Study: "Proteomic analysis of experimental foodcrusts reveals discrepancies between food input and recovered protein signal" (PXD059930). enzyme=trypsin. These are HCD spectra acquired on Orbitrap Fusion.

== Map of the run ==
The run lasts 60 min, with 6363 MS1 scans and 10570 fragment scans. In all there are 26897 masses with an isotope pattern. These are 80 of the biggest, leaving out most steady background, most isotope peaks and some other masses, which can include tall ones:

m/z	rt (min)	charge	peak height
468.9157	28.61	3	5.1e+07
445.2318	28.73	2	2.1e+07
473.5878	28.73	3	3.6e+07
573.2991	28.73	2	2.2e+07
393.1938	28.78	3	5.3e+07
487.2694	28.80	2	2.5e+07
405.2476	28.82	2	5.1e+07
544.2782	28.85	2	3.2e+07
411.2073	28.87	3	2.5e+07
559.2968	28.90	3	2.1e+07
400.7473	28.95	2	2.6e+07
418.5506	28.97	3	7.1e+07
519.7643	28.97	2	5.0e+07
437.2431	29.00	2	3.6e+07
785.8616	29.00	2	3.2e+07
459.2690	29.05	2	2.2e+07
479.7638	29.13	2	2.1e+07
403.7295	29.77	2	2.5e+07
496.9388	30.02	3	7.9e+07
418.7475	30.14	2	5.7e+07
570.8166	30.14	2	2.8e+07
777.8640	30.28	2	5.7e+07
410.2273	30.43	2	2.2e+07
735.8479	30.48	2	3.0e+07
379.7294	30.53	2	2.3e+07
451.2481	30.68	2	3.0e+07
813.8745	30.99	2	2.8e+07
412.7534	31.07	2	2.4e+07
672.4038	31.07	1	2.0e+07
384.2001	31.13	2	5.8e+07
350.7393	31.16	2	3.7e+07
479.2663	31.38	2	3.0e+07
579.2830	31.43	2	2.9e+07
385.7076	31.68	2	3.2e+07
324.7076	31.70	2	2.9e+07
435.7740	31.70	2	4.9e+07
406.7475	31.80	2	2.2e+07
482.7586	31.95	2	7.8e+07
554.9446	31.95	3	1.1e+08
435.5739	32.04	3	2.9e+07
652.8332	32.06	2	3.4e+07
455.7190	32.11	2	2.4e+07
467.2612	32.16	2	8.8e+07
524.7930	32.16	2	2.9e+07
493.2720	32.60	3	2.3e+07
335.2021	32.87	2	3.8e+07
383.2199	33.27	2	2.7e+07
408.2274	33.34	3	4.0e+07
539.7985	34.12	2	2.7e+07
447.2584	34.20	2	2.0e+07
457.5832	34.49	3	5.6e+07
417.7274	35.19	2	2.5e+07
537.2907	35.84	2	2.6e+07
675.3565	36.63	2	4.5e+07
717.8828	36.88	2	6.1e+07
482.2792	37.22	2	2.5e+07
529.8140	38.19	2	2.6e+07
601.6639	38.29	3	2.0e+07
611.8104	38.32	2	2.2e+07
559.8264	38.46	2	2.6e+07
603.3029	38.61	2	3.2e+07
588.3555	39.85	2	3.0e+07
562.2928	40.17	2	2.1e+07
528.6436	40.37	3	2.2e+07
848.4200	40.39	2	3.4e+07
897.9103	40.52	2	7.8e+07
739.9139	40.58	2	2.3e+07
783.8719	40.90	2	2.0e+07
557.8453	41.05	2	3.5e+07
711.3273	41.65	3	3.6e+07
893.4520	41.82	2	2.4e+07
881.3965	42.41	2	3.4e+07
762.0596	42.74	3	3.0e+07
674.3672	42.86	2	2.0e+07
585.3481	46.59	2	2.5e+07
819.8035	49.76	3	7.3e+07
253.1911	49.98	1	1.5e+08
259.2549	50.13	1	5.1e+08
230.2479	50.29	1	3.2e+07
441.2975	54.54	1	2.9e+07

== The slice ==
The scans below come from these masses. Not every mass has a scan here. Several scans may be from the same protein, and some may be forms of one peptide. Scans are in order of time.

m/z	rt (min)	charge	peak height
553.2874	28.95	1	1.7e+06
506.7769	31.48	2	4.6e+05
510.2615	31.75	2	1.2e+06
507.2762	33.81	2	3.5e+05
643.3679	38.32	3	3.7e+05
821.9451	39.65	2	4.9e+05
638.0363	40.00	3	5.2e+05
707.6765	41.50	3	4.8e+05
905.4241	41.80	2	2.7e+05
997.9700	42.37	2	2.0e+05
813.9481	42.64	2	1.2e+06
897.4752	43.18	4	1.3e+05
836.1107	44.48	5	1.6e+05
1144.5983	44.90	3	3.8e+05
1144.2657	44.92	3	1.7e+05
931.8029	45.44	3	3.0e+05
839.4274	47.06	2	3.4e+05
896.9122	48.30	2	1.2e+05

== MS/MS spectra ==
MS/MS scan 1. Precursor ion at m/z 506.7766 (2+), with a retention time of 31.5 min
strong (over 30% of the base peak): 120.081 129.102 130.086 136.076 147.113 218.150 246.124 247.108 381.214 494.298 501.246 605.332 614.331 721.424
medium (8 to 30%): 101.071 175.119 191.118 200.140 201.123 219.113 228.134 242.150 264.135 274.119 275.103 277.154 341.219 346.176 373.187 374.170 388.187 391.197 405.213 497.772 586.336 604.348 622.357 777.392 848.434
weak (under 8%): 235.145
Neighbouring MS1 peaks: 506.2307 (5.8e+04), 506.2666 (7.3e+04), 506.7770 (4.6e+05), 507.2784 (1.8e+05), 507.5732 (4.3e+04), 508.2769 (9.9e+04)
Putative peptide: QYVQLYAK [99%]
Source protein: Uncharacterized protein (BVRB_029280, A0A0J8DSE5)
Ions assigned: 101.071 a1, 129.102 y1-H2O, 130.086 y1-NH3, 136.076 immonium Y, 147.113 y1, 200.140 y2-H2O, 201.123 y2-NH3, 218.150 y2, 228.134 int. VQ, 242.150 int. QL, 264.135 a2, 274.119 b2-H2O, 275.103 b2-NH3, 277.154 int. LY, 341.219 int. VQL, 373.187 b3-H2O, 374.170 b3-NH3, 381.214 y3, 391.197 b3, 405.213 int. QLY, 494.298 y4, 497.772 parent-H2O²⁺, 501.246 b4-H2O, 605.332 y5-NH3, 614.331 b5-H2O, 622.357 y5, 721.424 y6, 777.392 b6-H2O, 848.434 b7-H2O

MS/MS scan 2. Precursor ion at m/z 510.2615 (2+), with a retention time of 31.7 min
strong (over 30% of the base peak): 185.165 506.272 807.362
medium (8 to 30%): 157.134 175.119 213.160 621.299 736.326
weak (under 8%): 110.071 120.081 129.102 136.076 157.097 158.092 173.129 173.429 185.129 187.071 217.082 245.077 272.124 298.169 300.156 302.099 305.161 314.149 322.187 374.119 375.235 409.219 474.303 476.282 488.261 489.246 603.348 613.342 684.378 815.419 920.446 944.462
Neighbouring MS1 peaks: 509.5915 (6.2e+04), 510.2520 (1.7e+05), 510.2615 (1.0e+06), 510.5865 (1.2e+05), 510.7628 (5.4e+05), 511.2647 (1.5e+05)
Putative peptide: VLADDPSFR [99%]
Source protein: Uncharacterized protein (BVRB_029280, A0A0J8DSE5)
Ions assigned: 120.081 immonium F, 157.134 int. LA-CO, 158.092 y1-NH3, 175.119 y1, 185.129 int. LA, 185.165 a2, 187.071 int. AD, 213.160 b2, 300.156 int. LAD, 302.099 int. ADD, 305.161 y2-NH3, 322.187 y2, 409.219 y3, 488.261 y4-H2O, 489.246 y4-NH3, 506.272 y4, 621.299 y5, 736.326 y6, 807.362 y7, 920.446 y8

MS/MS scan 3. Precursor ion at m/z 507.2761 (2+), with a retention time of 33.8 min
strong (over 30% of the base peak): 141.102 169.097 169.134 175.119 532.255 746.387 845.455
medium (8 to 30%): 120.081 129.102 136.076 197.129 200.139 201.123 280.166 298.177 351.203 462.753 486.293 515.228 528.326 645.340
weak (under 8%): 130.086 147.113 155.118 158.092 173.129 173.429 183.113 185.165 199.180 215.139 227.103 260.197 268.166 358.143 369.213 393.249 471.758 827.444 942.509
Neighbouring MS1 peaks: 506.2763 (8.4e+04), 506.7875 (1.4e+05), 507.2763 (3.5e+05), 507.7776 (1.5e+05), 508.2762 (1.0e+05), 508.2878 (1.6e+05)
Putative peptide: APVTLPMER [99%]
Source protein: Betaine aldehyde dehydrogenase, chloroplastic (P28237)
Ions assigned: 141.102 a2, 158.092 y1-NH3, 169.097 b2, 169.134 int. PV-CO, 173.129 int. VT-CO, 175.119 y1, 183.113 int. VT-H2O, 197.129 int. PV, 201.123 int. VT, 215.139 int. TL, 268.166 b3, 280.166 int. PVT-H2O, 298.177 int. PVT, 351.203 b4-H2O, 358.143 int. PME, 369.213 b4, 462.753 y8-H2O²⁺, 471.758 y8²⁺, 515.228 y4-NH3, 532.255 y4, 645.340 y5, 746.387 y6, 827.444 y7-H2O, 845.455 y7, 942.509 y8

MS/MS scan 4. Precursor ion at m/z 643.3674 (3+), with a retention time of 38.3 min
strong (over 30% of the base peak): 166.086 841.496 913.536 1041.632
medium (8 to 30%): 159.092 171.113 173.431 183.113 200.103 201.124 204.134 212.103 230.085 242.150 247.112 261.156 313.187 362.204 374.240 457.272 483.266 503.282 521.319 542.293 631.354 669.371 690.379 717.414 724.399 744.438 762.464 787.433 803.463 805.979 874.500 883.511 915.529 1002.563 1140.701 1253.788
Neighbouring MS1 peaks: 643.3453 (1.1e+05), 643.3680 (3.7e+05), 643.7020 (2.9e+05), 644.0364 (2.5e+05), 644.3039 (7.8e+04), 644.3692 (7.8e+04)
Putative peptide: VM[Oxidation]ASAAQLVKPVTLELGGK [99%]
Source protein: Betaine aldehyde dehydrogenase, chloroplastic (P28237)
Ions assigned: 171.113 int. LG, 183.113 b2-CH4SO, 200.103 int. AQ, 201.124 int. VT, 204.134 y2, 242.150 int. QL, 247.112 b2, 261.156 y3, 313.187 int. AQL, 374.240 y4, 457.272 y9²⁺, 503.282 y5, 521.319 y10²⁺, 717.414 y7, 724.399 b8-CH4SO, 762.464 y15²⁺, 805.979 y16²⁺, 841.496 y17²⁺, 913.536 y9, 1041.632 y10, 1140.701 y11, 1253.788 y12

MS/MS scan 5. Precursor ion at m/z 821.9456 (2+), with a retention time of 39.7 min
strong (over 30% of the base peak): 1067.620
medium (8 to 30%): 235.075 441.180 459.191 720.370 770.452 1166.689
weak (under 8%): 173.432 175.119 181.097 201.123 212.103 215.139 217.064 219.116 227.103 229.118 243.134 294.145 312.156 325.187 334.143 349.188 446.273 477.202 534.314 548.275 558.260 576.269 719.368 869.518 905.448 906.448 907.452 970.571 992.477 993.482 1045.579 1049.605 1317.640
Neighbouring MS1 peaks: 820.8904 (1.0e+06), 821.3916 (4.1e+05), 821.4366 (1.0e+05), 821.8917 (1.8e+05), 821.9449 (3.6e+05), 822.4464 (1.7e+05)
Putative peptide: ELSM[Oxidation]VPTVPQVSLAR [99%]
Source protein: Ferritin (BVRB_2g044700, A0A0J8BHE5)
Ions assigned: 175.119 y1, 201.123 int. LS, 215.139 a2, 217.064 int. SM[Oxidation]-H2O, 235.075 int. SM[Oxidation], 243.134 b2, 312.156 b3-H2O, 325.187 int. VPQ, 334.143 int. SM[Oxidation]V, 446.273 y4, 459.191 b4-H2O, 477.202 b4, 534.314 y10²⁺, 548.275 a5, 558.260 b5-H2O, 576.269 b5, 770.452 y7, 869.518 y8, 970.571 y9, 1049.605 y10-H2O, 1067.620 y10, 1166.689 y11

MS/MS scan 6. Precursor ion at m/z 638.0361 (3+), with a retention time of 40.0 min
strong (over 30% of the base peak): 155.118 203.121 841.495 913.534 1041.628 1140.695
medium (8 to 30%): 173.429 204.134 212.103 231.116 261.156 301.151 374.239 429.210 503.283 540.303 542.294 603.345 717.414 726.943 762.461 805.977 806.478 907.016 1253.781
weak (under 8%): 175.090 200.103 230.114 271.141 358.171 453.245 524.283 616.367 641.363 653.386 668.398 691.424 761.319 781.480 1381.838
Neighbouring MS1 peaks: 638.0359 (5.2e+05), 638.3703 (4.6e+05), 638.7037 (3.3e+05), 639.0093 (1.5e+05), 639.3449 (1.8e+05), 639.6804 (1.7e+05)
Compared with scan 4, this peptide measures about 15.99 Da lighter. Recurring here: scan 4's y7, y9, y10, y11, y12, y15²⁺, y16²⁺ and y17²⁺. Moved by the same mass: scan 4's b2 to 231.116.
Putative peptide: VMASAAQLVKPVTLELGGK [99%]
Source protein: Betaine aldehyde dehydrogenase, chloroplastic (P28237)
Ions assigned: 200.103 int. AQ, 203.121 a2, 204.134 y2, 212.103 int. ASA-H2O, 230.114 int. ASA, 231.116 b2, 261.156 y3, 271.141 int. AAQ, 301.151 int. ASAA, 358.171 int. SAAQ, 374.239 y4, 503.283 y5, 540.303 b11-NH3²⁺, 616.367 y6, 653.386 int. PVTLEL, 691.424 y13²⁺, 717.414 y7, 726.943 y14²⁺, 762.461 y15²⁺, 805.977 y16²⁺, 806.478 y16²⁺ 13C, 841.495 y17²⁺, 907.016 y18²⁺, 913.534 y9, 1041.628 y10, 1140.695 y11, 1253.781 y12, 1381.838 y13

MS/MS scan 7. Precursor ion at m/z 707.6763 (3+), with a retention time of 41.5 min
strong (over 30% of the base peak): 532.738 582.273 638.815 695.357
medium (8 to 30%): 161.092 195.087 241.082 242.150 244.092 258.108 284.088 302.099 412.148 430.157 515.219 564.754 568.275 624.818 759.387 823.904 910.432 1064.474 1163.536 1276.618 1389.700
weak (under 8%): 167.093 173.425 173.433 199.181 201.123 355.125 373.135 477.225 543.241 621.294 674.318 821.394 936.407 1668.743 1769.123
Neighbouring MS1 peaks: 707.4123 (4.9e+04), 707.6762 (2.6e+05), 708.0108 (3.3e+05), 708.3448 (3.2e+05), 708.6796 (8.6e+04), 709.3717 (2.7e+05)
Putative peptide: GHGVWHFDQVLLQEGDAAAA [99%]
Source protein: Ferritin (BVRB_2g044700, A0A0J8BHE5)
Ions assigned: 161.092 y2, 167.093 a2, 195.087 b2, 242.150 int. LQ, 244.092 int. DQ, 258.108 int. QE, 284.088 int. EGD-H2O, 302.099 int. EGD, 373.135 int. EGDA, 430.157 int. QEGD, 532.738 b9²⁺, 582.273 b10²⁺, 638.815 b11²⁺, 674.318 b6, 695.357 b12²⁺, 759.387 b13²⁺, 823.904 b14²⁺, 936.407 b8, 1064.474 b9, 1163.536 b10, 1276.618 b11, 1389.700 b12

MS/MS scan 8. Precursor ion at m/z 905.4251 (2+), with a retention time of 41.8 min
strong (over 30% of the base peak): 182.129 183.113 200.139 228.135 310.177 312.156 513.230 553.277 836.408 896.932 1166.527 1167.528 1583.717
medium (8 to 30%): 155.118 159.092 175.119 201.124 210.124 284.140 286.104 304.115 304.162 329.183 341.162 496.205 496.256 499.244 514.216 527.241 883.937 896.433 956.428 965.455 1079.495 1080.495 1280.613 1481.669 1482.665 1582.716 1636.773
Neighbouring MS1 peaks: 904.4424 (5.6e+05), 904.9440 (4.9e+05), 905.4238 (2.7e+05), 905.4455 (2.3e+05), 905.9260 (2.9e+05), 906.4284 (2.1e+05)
Putative peptide: QVTSDISNEPWGWYK [99%]
Source protein: Betaine aldehyde dehydrogenase, chloroplastic (P28237)
Ions assigned: 159.092 immonium W, 183.113 int. VT-H2O, 200.139 a2, 201.124 int. VT, 210.124 b2-H2O, 228.135 b2, 284.140 int. PW, 286.104 int. TSD-H2O, 304.115 int. TSD, 310.177 y2, 312.156 b3-NH3, 329.183 b3, 341.162 int. PWG, 496.256 y3, 513.230 b5-H2O, 514.216 b5-NH3, 527.241 int. PWGW, 553.277 y4, 836.408 y6, 956.428 b9-H2O, 965.455 y7, 1079.495 y8, 1080.495 y8 13C, 1166.527 y9, 1167.528 y9 13C, 1481.669 y12, 1482.665 b13-H2O, 1582.716 y13, 1583.717 y13 13C

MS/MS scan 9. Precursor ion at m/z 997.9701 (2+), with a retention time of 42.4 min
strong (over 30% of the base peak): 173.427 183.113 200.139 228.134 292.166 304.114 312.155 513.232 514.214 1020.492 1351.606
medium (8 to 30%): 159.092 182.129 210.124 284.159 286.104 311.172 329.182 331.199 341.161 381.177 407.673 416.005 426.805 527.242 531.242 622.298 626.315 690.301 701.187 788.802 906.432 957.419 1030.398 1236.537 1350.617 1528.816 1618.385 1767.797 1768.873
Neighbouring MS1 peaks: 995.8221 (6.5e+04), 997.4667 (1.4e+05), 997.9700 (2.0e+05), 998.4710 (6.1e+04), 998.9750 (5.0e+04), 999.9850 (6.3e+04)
Putative peptide: QVTSDISNEPWGWYKSP as its M+1 isotope [90%]
Source protein: Betaine aldehyde dehydrogenase, chloroplastic (P28237)
Ions assigned: 159.092 immonium W, 200.139 a2, 210.124 b2-H2O, 228.134 b2, 286.104 int. TSD-H2O, 292.166 int. YK, 304.114 int. TSD, 311.172 b3-H2O, 312.155 b3-NH3, 329.182 b3, 331.199 y3, 341.161 int. PWG, 513.232 b5-H2O, 514.214 b5-NH3, 527.242 int. PWGW, 531.242 b5, 626.315 b6-H2O, 690.301 int. PWGWY, 957.419 b9-NH3, 1020.492 y8, 1350.617 y11

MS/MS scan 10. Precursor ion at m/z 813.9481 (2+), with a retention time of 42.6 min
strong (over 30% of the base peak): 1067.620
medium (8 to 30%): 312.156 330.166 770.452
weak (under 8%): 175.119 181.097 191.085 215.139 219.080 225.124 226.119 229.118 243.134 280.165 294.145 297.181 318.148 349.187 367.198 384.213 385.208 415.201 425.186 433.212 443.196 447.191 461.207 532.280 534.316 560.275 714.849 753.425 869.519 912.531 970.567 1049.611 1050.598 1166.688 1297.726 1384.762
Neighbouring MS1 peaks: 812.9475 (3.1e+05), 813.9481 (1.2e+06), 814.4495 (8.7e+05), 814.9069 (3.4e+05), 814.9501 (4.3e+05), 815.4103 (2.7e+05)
Against scan 5, the neutral mass is about 16.00 Da lighter. The peaks in common include that scan's b2, y1, y7, y8, y9, y10, y10²⁺ and y11. Moved by the same mass: scan 5's b4 to 461.207, b5 to 560.275.
Putative peptide: ELSMVPTVPQVSLAR [99%]
Source protein: Ferritin (BVRB_2g044700, A0A0J8BHE5)
Ions assigned: 175.119 y1, 191.085 int. SM-CO, 215.139 a2, 219.080 int. SM, 225.124 b2-H2O, 226.119 int. PQ, 243.134 b2, 312.156 b3-H2O, 318.148 int. SMV, 330.166 b3, 415.201 int. SMVP, 433.212 a4, 443.196 b4-H2O, 461.207 b4, 532.280 a5, 534.316 y10²⁺, 560.275 b5, 753.425 y7-NH3, 770.452 y7, 869.519 y8, 970.567 y9, 1049.611 y10-H2O, 1050.598 y10-NH3, 1067.620 y10, 1166.688 y11, 1297.726 y12, 1384.762 y13

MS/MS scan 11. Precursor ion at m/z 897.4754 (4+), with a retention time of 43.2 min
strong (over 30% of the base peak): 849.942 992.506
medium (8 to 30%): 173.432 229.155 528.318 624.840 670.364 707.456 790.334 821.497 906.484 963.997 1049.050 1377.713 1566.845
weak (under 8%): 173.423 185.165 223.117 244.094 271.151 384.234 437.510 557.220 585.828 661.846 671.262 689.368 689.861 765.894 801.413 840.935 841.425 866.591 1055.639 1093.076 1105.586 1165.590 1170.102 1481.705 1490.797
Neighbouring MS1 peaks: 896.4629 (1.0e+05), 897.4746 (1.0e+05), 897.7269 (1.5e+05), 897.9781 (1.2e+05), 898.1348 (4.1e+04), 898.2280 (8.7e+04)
Putative peptide: NRIPIINPSNEEIIGDIPAGSSEDIEVAVAAARR [90%]
Source protein: Betaine aldehyde dehydrogenase, chloroplastic (P28237)
Ions assigned: 244.094 int. NE, 271.151 b2, 384.234 b3, 528.318 y10²⁺, 557.220 int. PSNEE, 585.828 y11²⁺, 624.840 b11²⁺, 707.456 b6, 765.894 y15²⁺, 801.413 y16²⁺, 821.497 b7, 840.935 y17-H2O²⁺, 841.425 y17-NH3²⁺, 849.942 y17²⁺, 906.484 y18²⁺, 963.997 y19²⁺, 992.506 y20²⁺, 1049.050 y21²⁺, 1055.639 y10, 1105.586 y22²⁺, 1170.102 y23²⁺, 1377.713 b12, 1490.797 b13

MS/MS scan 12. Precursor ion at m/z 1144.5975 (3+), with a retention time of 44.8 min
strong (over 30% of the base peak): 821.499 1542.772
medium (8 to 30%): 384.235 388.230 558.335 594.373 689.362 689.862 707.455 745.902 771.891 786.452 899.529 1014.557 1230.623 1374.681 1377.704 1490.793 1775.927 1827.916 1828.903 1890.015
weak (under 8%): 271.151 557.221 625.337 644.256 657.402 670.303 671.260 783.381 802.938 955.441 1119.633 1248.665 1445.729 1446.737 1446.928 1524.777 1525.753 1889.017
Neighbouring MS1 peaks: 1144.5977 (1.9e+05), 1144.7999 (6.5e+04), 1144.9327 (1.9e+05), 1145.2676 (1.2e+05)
Putative peptide: NRIPIINPSNEEIIGDIPAGSSEDIEVAVAAAR as its M+1 isotope [99%]
Source protein: Betaine aldehyde dehydrogenase, chloroplastic (P28237)
Ions assigned: 271.151 b2, 384.235 b3, 388.230 y4, 557.221 int. PSNEE, 558.335 y6, 594.373 b5, 657.402 y7, 670.303 int. PSNEEI, 689.362 b12²⁺, 689.862 b12²⁺ 13C, 707.455 b6, 745.902 b13²⁺, 771.891 y16²⁺, 786.452 y8, 821.499 b7, 899.529 y9, 1014.557 y10, 1119.633 b10, 1230.623 y12, 1248.665 b11, 1374.681 y14, 1377.704 b12, 1445.729 y15, 1446.737 y15 13C, 1490.793 b13, 1524.777 y16-H2O, 1525.753 y16-NH3, 1542.772 y16, 1775.927 b16, 1827.916 y19, 1889.017 b17, 1890.015 b17 13C

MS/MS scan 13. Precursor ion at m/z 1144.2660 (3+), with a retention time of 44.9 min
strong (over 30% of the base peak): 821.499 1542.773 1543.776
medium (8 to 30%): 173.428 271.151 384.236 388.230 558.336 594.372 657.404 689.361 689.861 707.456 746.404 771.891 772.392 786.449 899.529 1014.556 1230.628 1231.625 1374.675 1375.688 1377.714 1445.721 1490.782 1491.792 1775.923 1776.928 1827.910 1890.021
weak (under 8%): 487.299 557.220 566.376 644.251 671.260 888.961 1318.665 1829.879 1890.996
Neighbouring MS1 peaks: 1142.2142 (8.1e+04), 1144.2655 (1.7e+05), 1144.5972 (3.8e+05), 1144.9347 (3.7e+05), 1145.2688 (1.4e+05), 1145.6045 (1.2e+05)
Against scan 11, this peptide measures about 156.10 Da lighter. The peaks in common include scan 11's b2, b3, b6, b7, b12 and b13. Shifted by that mass, divided by the ion's charge: scan 11's y10 to 899.529 (y9 here), y17²⁺ to 771.891 (y16²⁺ here).
Putative peptide: NRIPIINPSNEEIIGDIPAGSSEDIEVAVAAAR [99%]
Source protein: Betaine aldehyde dehydrogenase, chloroplastic (P28237)
Ions assigned: 271.151 b2, 384.236 b3, 388.230 y4, 487.299 y5, 557.220 int. PSNEE, 558.336 y6, 566.376 a5, 594.372 b5, 657.404 y7, 689.361 b12²⁺, 689.861 b12²⁺ 13C, 707.456 b6, 771.891 y16²⁺, 772.392 y16²⁺ 13C, 786.449 y8, 821.499 b7, 899.529 y9, 1014.556 y10, 1230.628 y12, 1231.625 y12 13C, 1374.675 y14, 1375.688 y14 13C, 1377.714 b12, 1445.721 y15, 1490.782 b13, 1491.792 b13 13C, 1542.773 y16, 1543.776 y16 13C, 1775.923 b16, 1776.928 b16 13C, 1827.910 y19

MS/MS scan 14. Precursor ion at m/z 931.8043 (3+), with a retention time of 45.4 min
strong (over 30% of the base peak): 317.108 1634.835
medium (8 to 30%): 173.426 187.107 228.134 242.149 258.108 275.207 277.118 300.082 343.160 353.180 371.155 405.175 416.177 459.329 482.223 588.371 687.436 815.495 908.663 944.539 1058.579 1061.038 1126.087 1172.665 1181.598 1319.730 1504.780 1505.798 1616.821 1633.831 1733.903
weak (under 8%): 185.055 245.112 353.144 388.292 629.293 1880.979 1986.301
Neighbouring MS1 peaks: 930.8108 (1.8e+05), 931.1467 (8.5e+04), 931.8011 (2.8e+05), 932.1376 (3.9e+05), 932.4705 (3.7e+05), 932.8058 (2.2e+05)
Putative peptide: SNDVQLQEFVEGEFLNEQVEAIKK [99%]
Source protein: Ferritin (BVRB_2g044700, A0A0J8BHE5)
Ions assigned: 185.055 b2-NH3, 228.134 int. VQ, 242.149 int. QL, 258.108 int. QE, 275.207 y2, 277.118 int. EF, 300.082 b3-NH3, 317.108 b3, 343.160 int. DVQ, 388.292 y3, 405.175 int. QEF, 416.177 b4, 459.329 y4, 588.371 y5, 687.436 y6, 815.495 y7, 944.539 y8, 1058.579 y9, 1504.780 y13, 1616.821 y14-NH3, 1633.831 y14

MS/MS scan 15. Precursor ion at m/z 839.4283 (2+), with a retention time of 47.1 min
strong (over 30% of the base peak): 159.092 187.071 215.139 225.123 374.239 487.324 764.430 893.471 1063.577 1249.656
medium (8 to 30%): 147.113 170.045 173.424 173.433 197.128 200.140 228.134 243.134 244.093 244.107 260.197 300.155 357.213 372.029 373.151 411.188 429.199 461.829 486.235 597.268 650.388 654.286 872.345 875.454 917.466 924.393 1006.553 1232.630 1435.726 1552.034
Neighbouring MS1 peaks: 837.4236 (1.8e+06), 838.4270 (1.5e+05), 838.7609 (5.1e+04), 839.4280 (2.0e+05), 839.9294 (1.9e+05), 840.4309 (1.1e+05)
Putative peptide: ELGEWGIENYLNIK [99%]
Source protein: Betaine aldehyde dehydrogenase, chloroplastic (P28237)
Ions assigned: 147.113 y1, 159.092 immonium W, 187.071 int. GE, 200.140 int. LN-CO, 215.139 a2, 225.123 b2-H2O, 228.134 int. LN, 243.134 b2, 244.093 int. EN, 244.107 int. WG, 260.197 y2, 300.155 b3, 357.213 y3-NH3, 373.151 int. GEW, 374.239 y3, 411.188 b4-H2O, 429.199 b4, 486.235 int. LGEW, 487.324 y4, 597.268 b5-H2O, 650.388 y5, 654.286 b6-H2O, 764.430 y6, 875.454 y7-H2O, 893.471 y7, 1006.553 y8, 1063.577 y9, 1232.630 y10-NH3, 1249.656 y10, 1435.726 y12

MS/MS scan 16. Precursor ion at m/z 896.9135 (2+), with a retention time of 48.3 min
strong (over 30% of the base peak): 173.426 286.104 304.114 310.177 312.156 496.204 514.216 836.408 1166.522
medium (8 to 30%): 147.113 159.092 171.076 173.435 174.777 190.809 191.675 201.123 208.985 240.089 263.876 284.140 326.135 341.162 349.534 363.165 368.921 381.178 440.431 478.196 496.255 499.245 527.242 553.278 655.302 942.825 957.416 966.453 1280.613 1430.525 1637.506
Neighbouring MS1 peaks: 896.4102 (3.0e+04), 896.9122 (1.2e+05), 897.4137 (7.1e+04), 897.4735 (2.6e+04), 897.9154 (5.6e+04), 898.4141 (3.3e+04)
Against scan 8, this peptide measures about 17.02 Da lighter. Recurring here: scan 8's y2, y3, y4, y6 and y9. Moved by the same mass: that scan's b3 to 312.156.
Putative peptide: [Gln->pyro-Glu]-QVTSDISNEPWGWYK [99%]
Source protein: Betaine aldehyde dehydrogenase, chloroplastic (P28237)
Ions assigned: 147.113 y1, 159.092 immonium W, 201.123 int. VT, 284.140 int. PW, 286.104 int. TSD-H2O, 304.114 int. TSD, 310.177 y2, 312.156 b3, 341.162 int. PWG, 381.178 b4-H2O, 496.204 b5-H2O, 496.255 y3, 514.216 b5, 527.242 int. PWGW, 553.278 y4, 836.408 y6, 957.416 b9, 1166.522 y9

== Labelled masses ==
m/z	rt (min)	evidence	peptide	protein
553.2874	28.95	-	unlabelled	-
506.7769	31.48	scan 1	QYVQLYAK	Uncharacterized protein (A0A0J8DSE5)
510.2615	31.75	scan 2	VLADDPSFR	Uncharacterized protein (A0A0J8DSE5)
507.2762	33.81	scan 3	APVTLPMER	Betaine aldehyde dehydrogenase, chloroplastic (P28237)
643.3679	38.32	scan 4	VM[Oxidation]ASAAQLVKPVTLELGGK	Betaine aldehyde dehydrogenase, chloroplastic (P28237)
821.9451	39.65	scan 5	ELSM[Oxidation]VPTVPQVSLAR	Ferritin (A0A0J8BHE5)
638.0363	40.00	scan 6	VMASAAQLVKPVTLELGGK	Betaine aldehyde dehydrogenase, chloroplastic (P28237)
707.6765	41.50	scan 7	GHGVWHFDQVLLQEGDAAAA	Ferritin (A0A0J8BHE5)
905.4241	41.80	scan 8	QVTSDISNEPWGWYK	Betaine aldehyde dehydrogenase, chloroplastic (P28237)
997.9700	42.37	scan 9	QVTSDISNEPWGWYKSP as its M+1 isotope	Betaine aldehyde dehydrogenase, chloroplastic (P28237)
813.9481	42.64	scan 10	ELSMVPTVPQVSLAR	Ferritin (A0A0J8BHE5)
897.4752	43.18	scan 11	NRIPIINPSNEEIIGDIPAGSSEDIEVAVAAARR	Betaine aldehyde dehydrogenase, chloroplastic (P28237)
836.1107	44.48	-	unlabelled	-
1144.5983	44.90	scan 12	NRIPIINPSNEEIIGDIPAGSSEDIEVAVAAAR as its M+1 isotope	Betaine aldehyde dehydrogenase, chloroplastic (P28237)
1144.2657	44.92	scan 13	NRIPIINPSNEEIIGDIPAGSSEDIEVAVAAAR	Betaine aldehyde dehydrogenase, chloroplastic (P28237)
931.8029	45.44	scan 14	SNDVQLQEFVEGEFLNEQVEAIKK	Ferritin (A0A0J8BHE5)
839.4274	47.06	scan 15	ELGEWGIENYLNIK	Betaine aldehyde dehydrogenase, chloroplastic (P28237)
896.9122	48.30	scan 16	[Gln->pyro-Glu]-QVTSDISNEPWGWYK	Betaine aldehyde dehydrogenase, chloroplastic (P28237)

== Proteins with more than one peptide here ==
- Scans 1 and 2: 2 peptides of Uncharacterized protein (BVRB_029280, A0A0J8DSE5). These scans cover residues 18-34 of its 35 residues.
- Scans 3, 4, 6, 8, 9, 11, 12, 13, 15 and 16: 7 peptides of Betaine aldehyde dehydrogenase, chloroplastic (P28237). These scans cover residues 23-56, 134-142, 246-264 and 470-500 of its 500 residues.
- Scans 5, 7, 10 and 14: 3 peptides of Ferritin (BVRB_2g044700, A0A0J8BHE5). These scans cover residues 79-93, 212-235 and 249-268 of its 268 residues.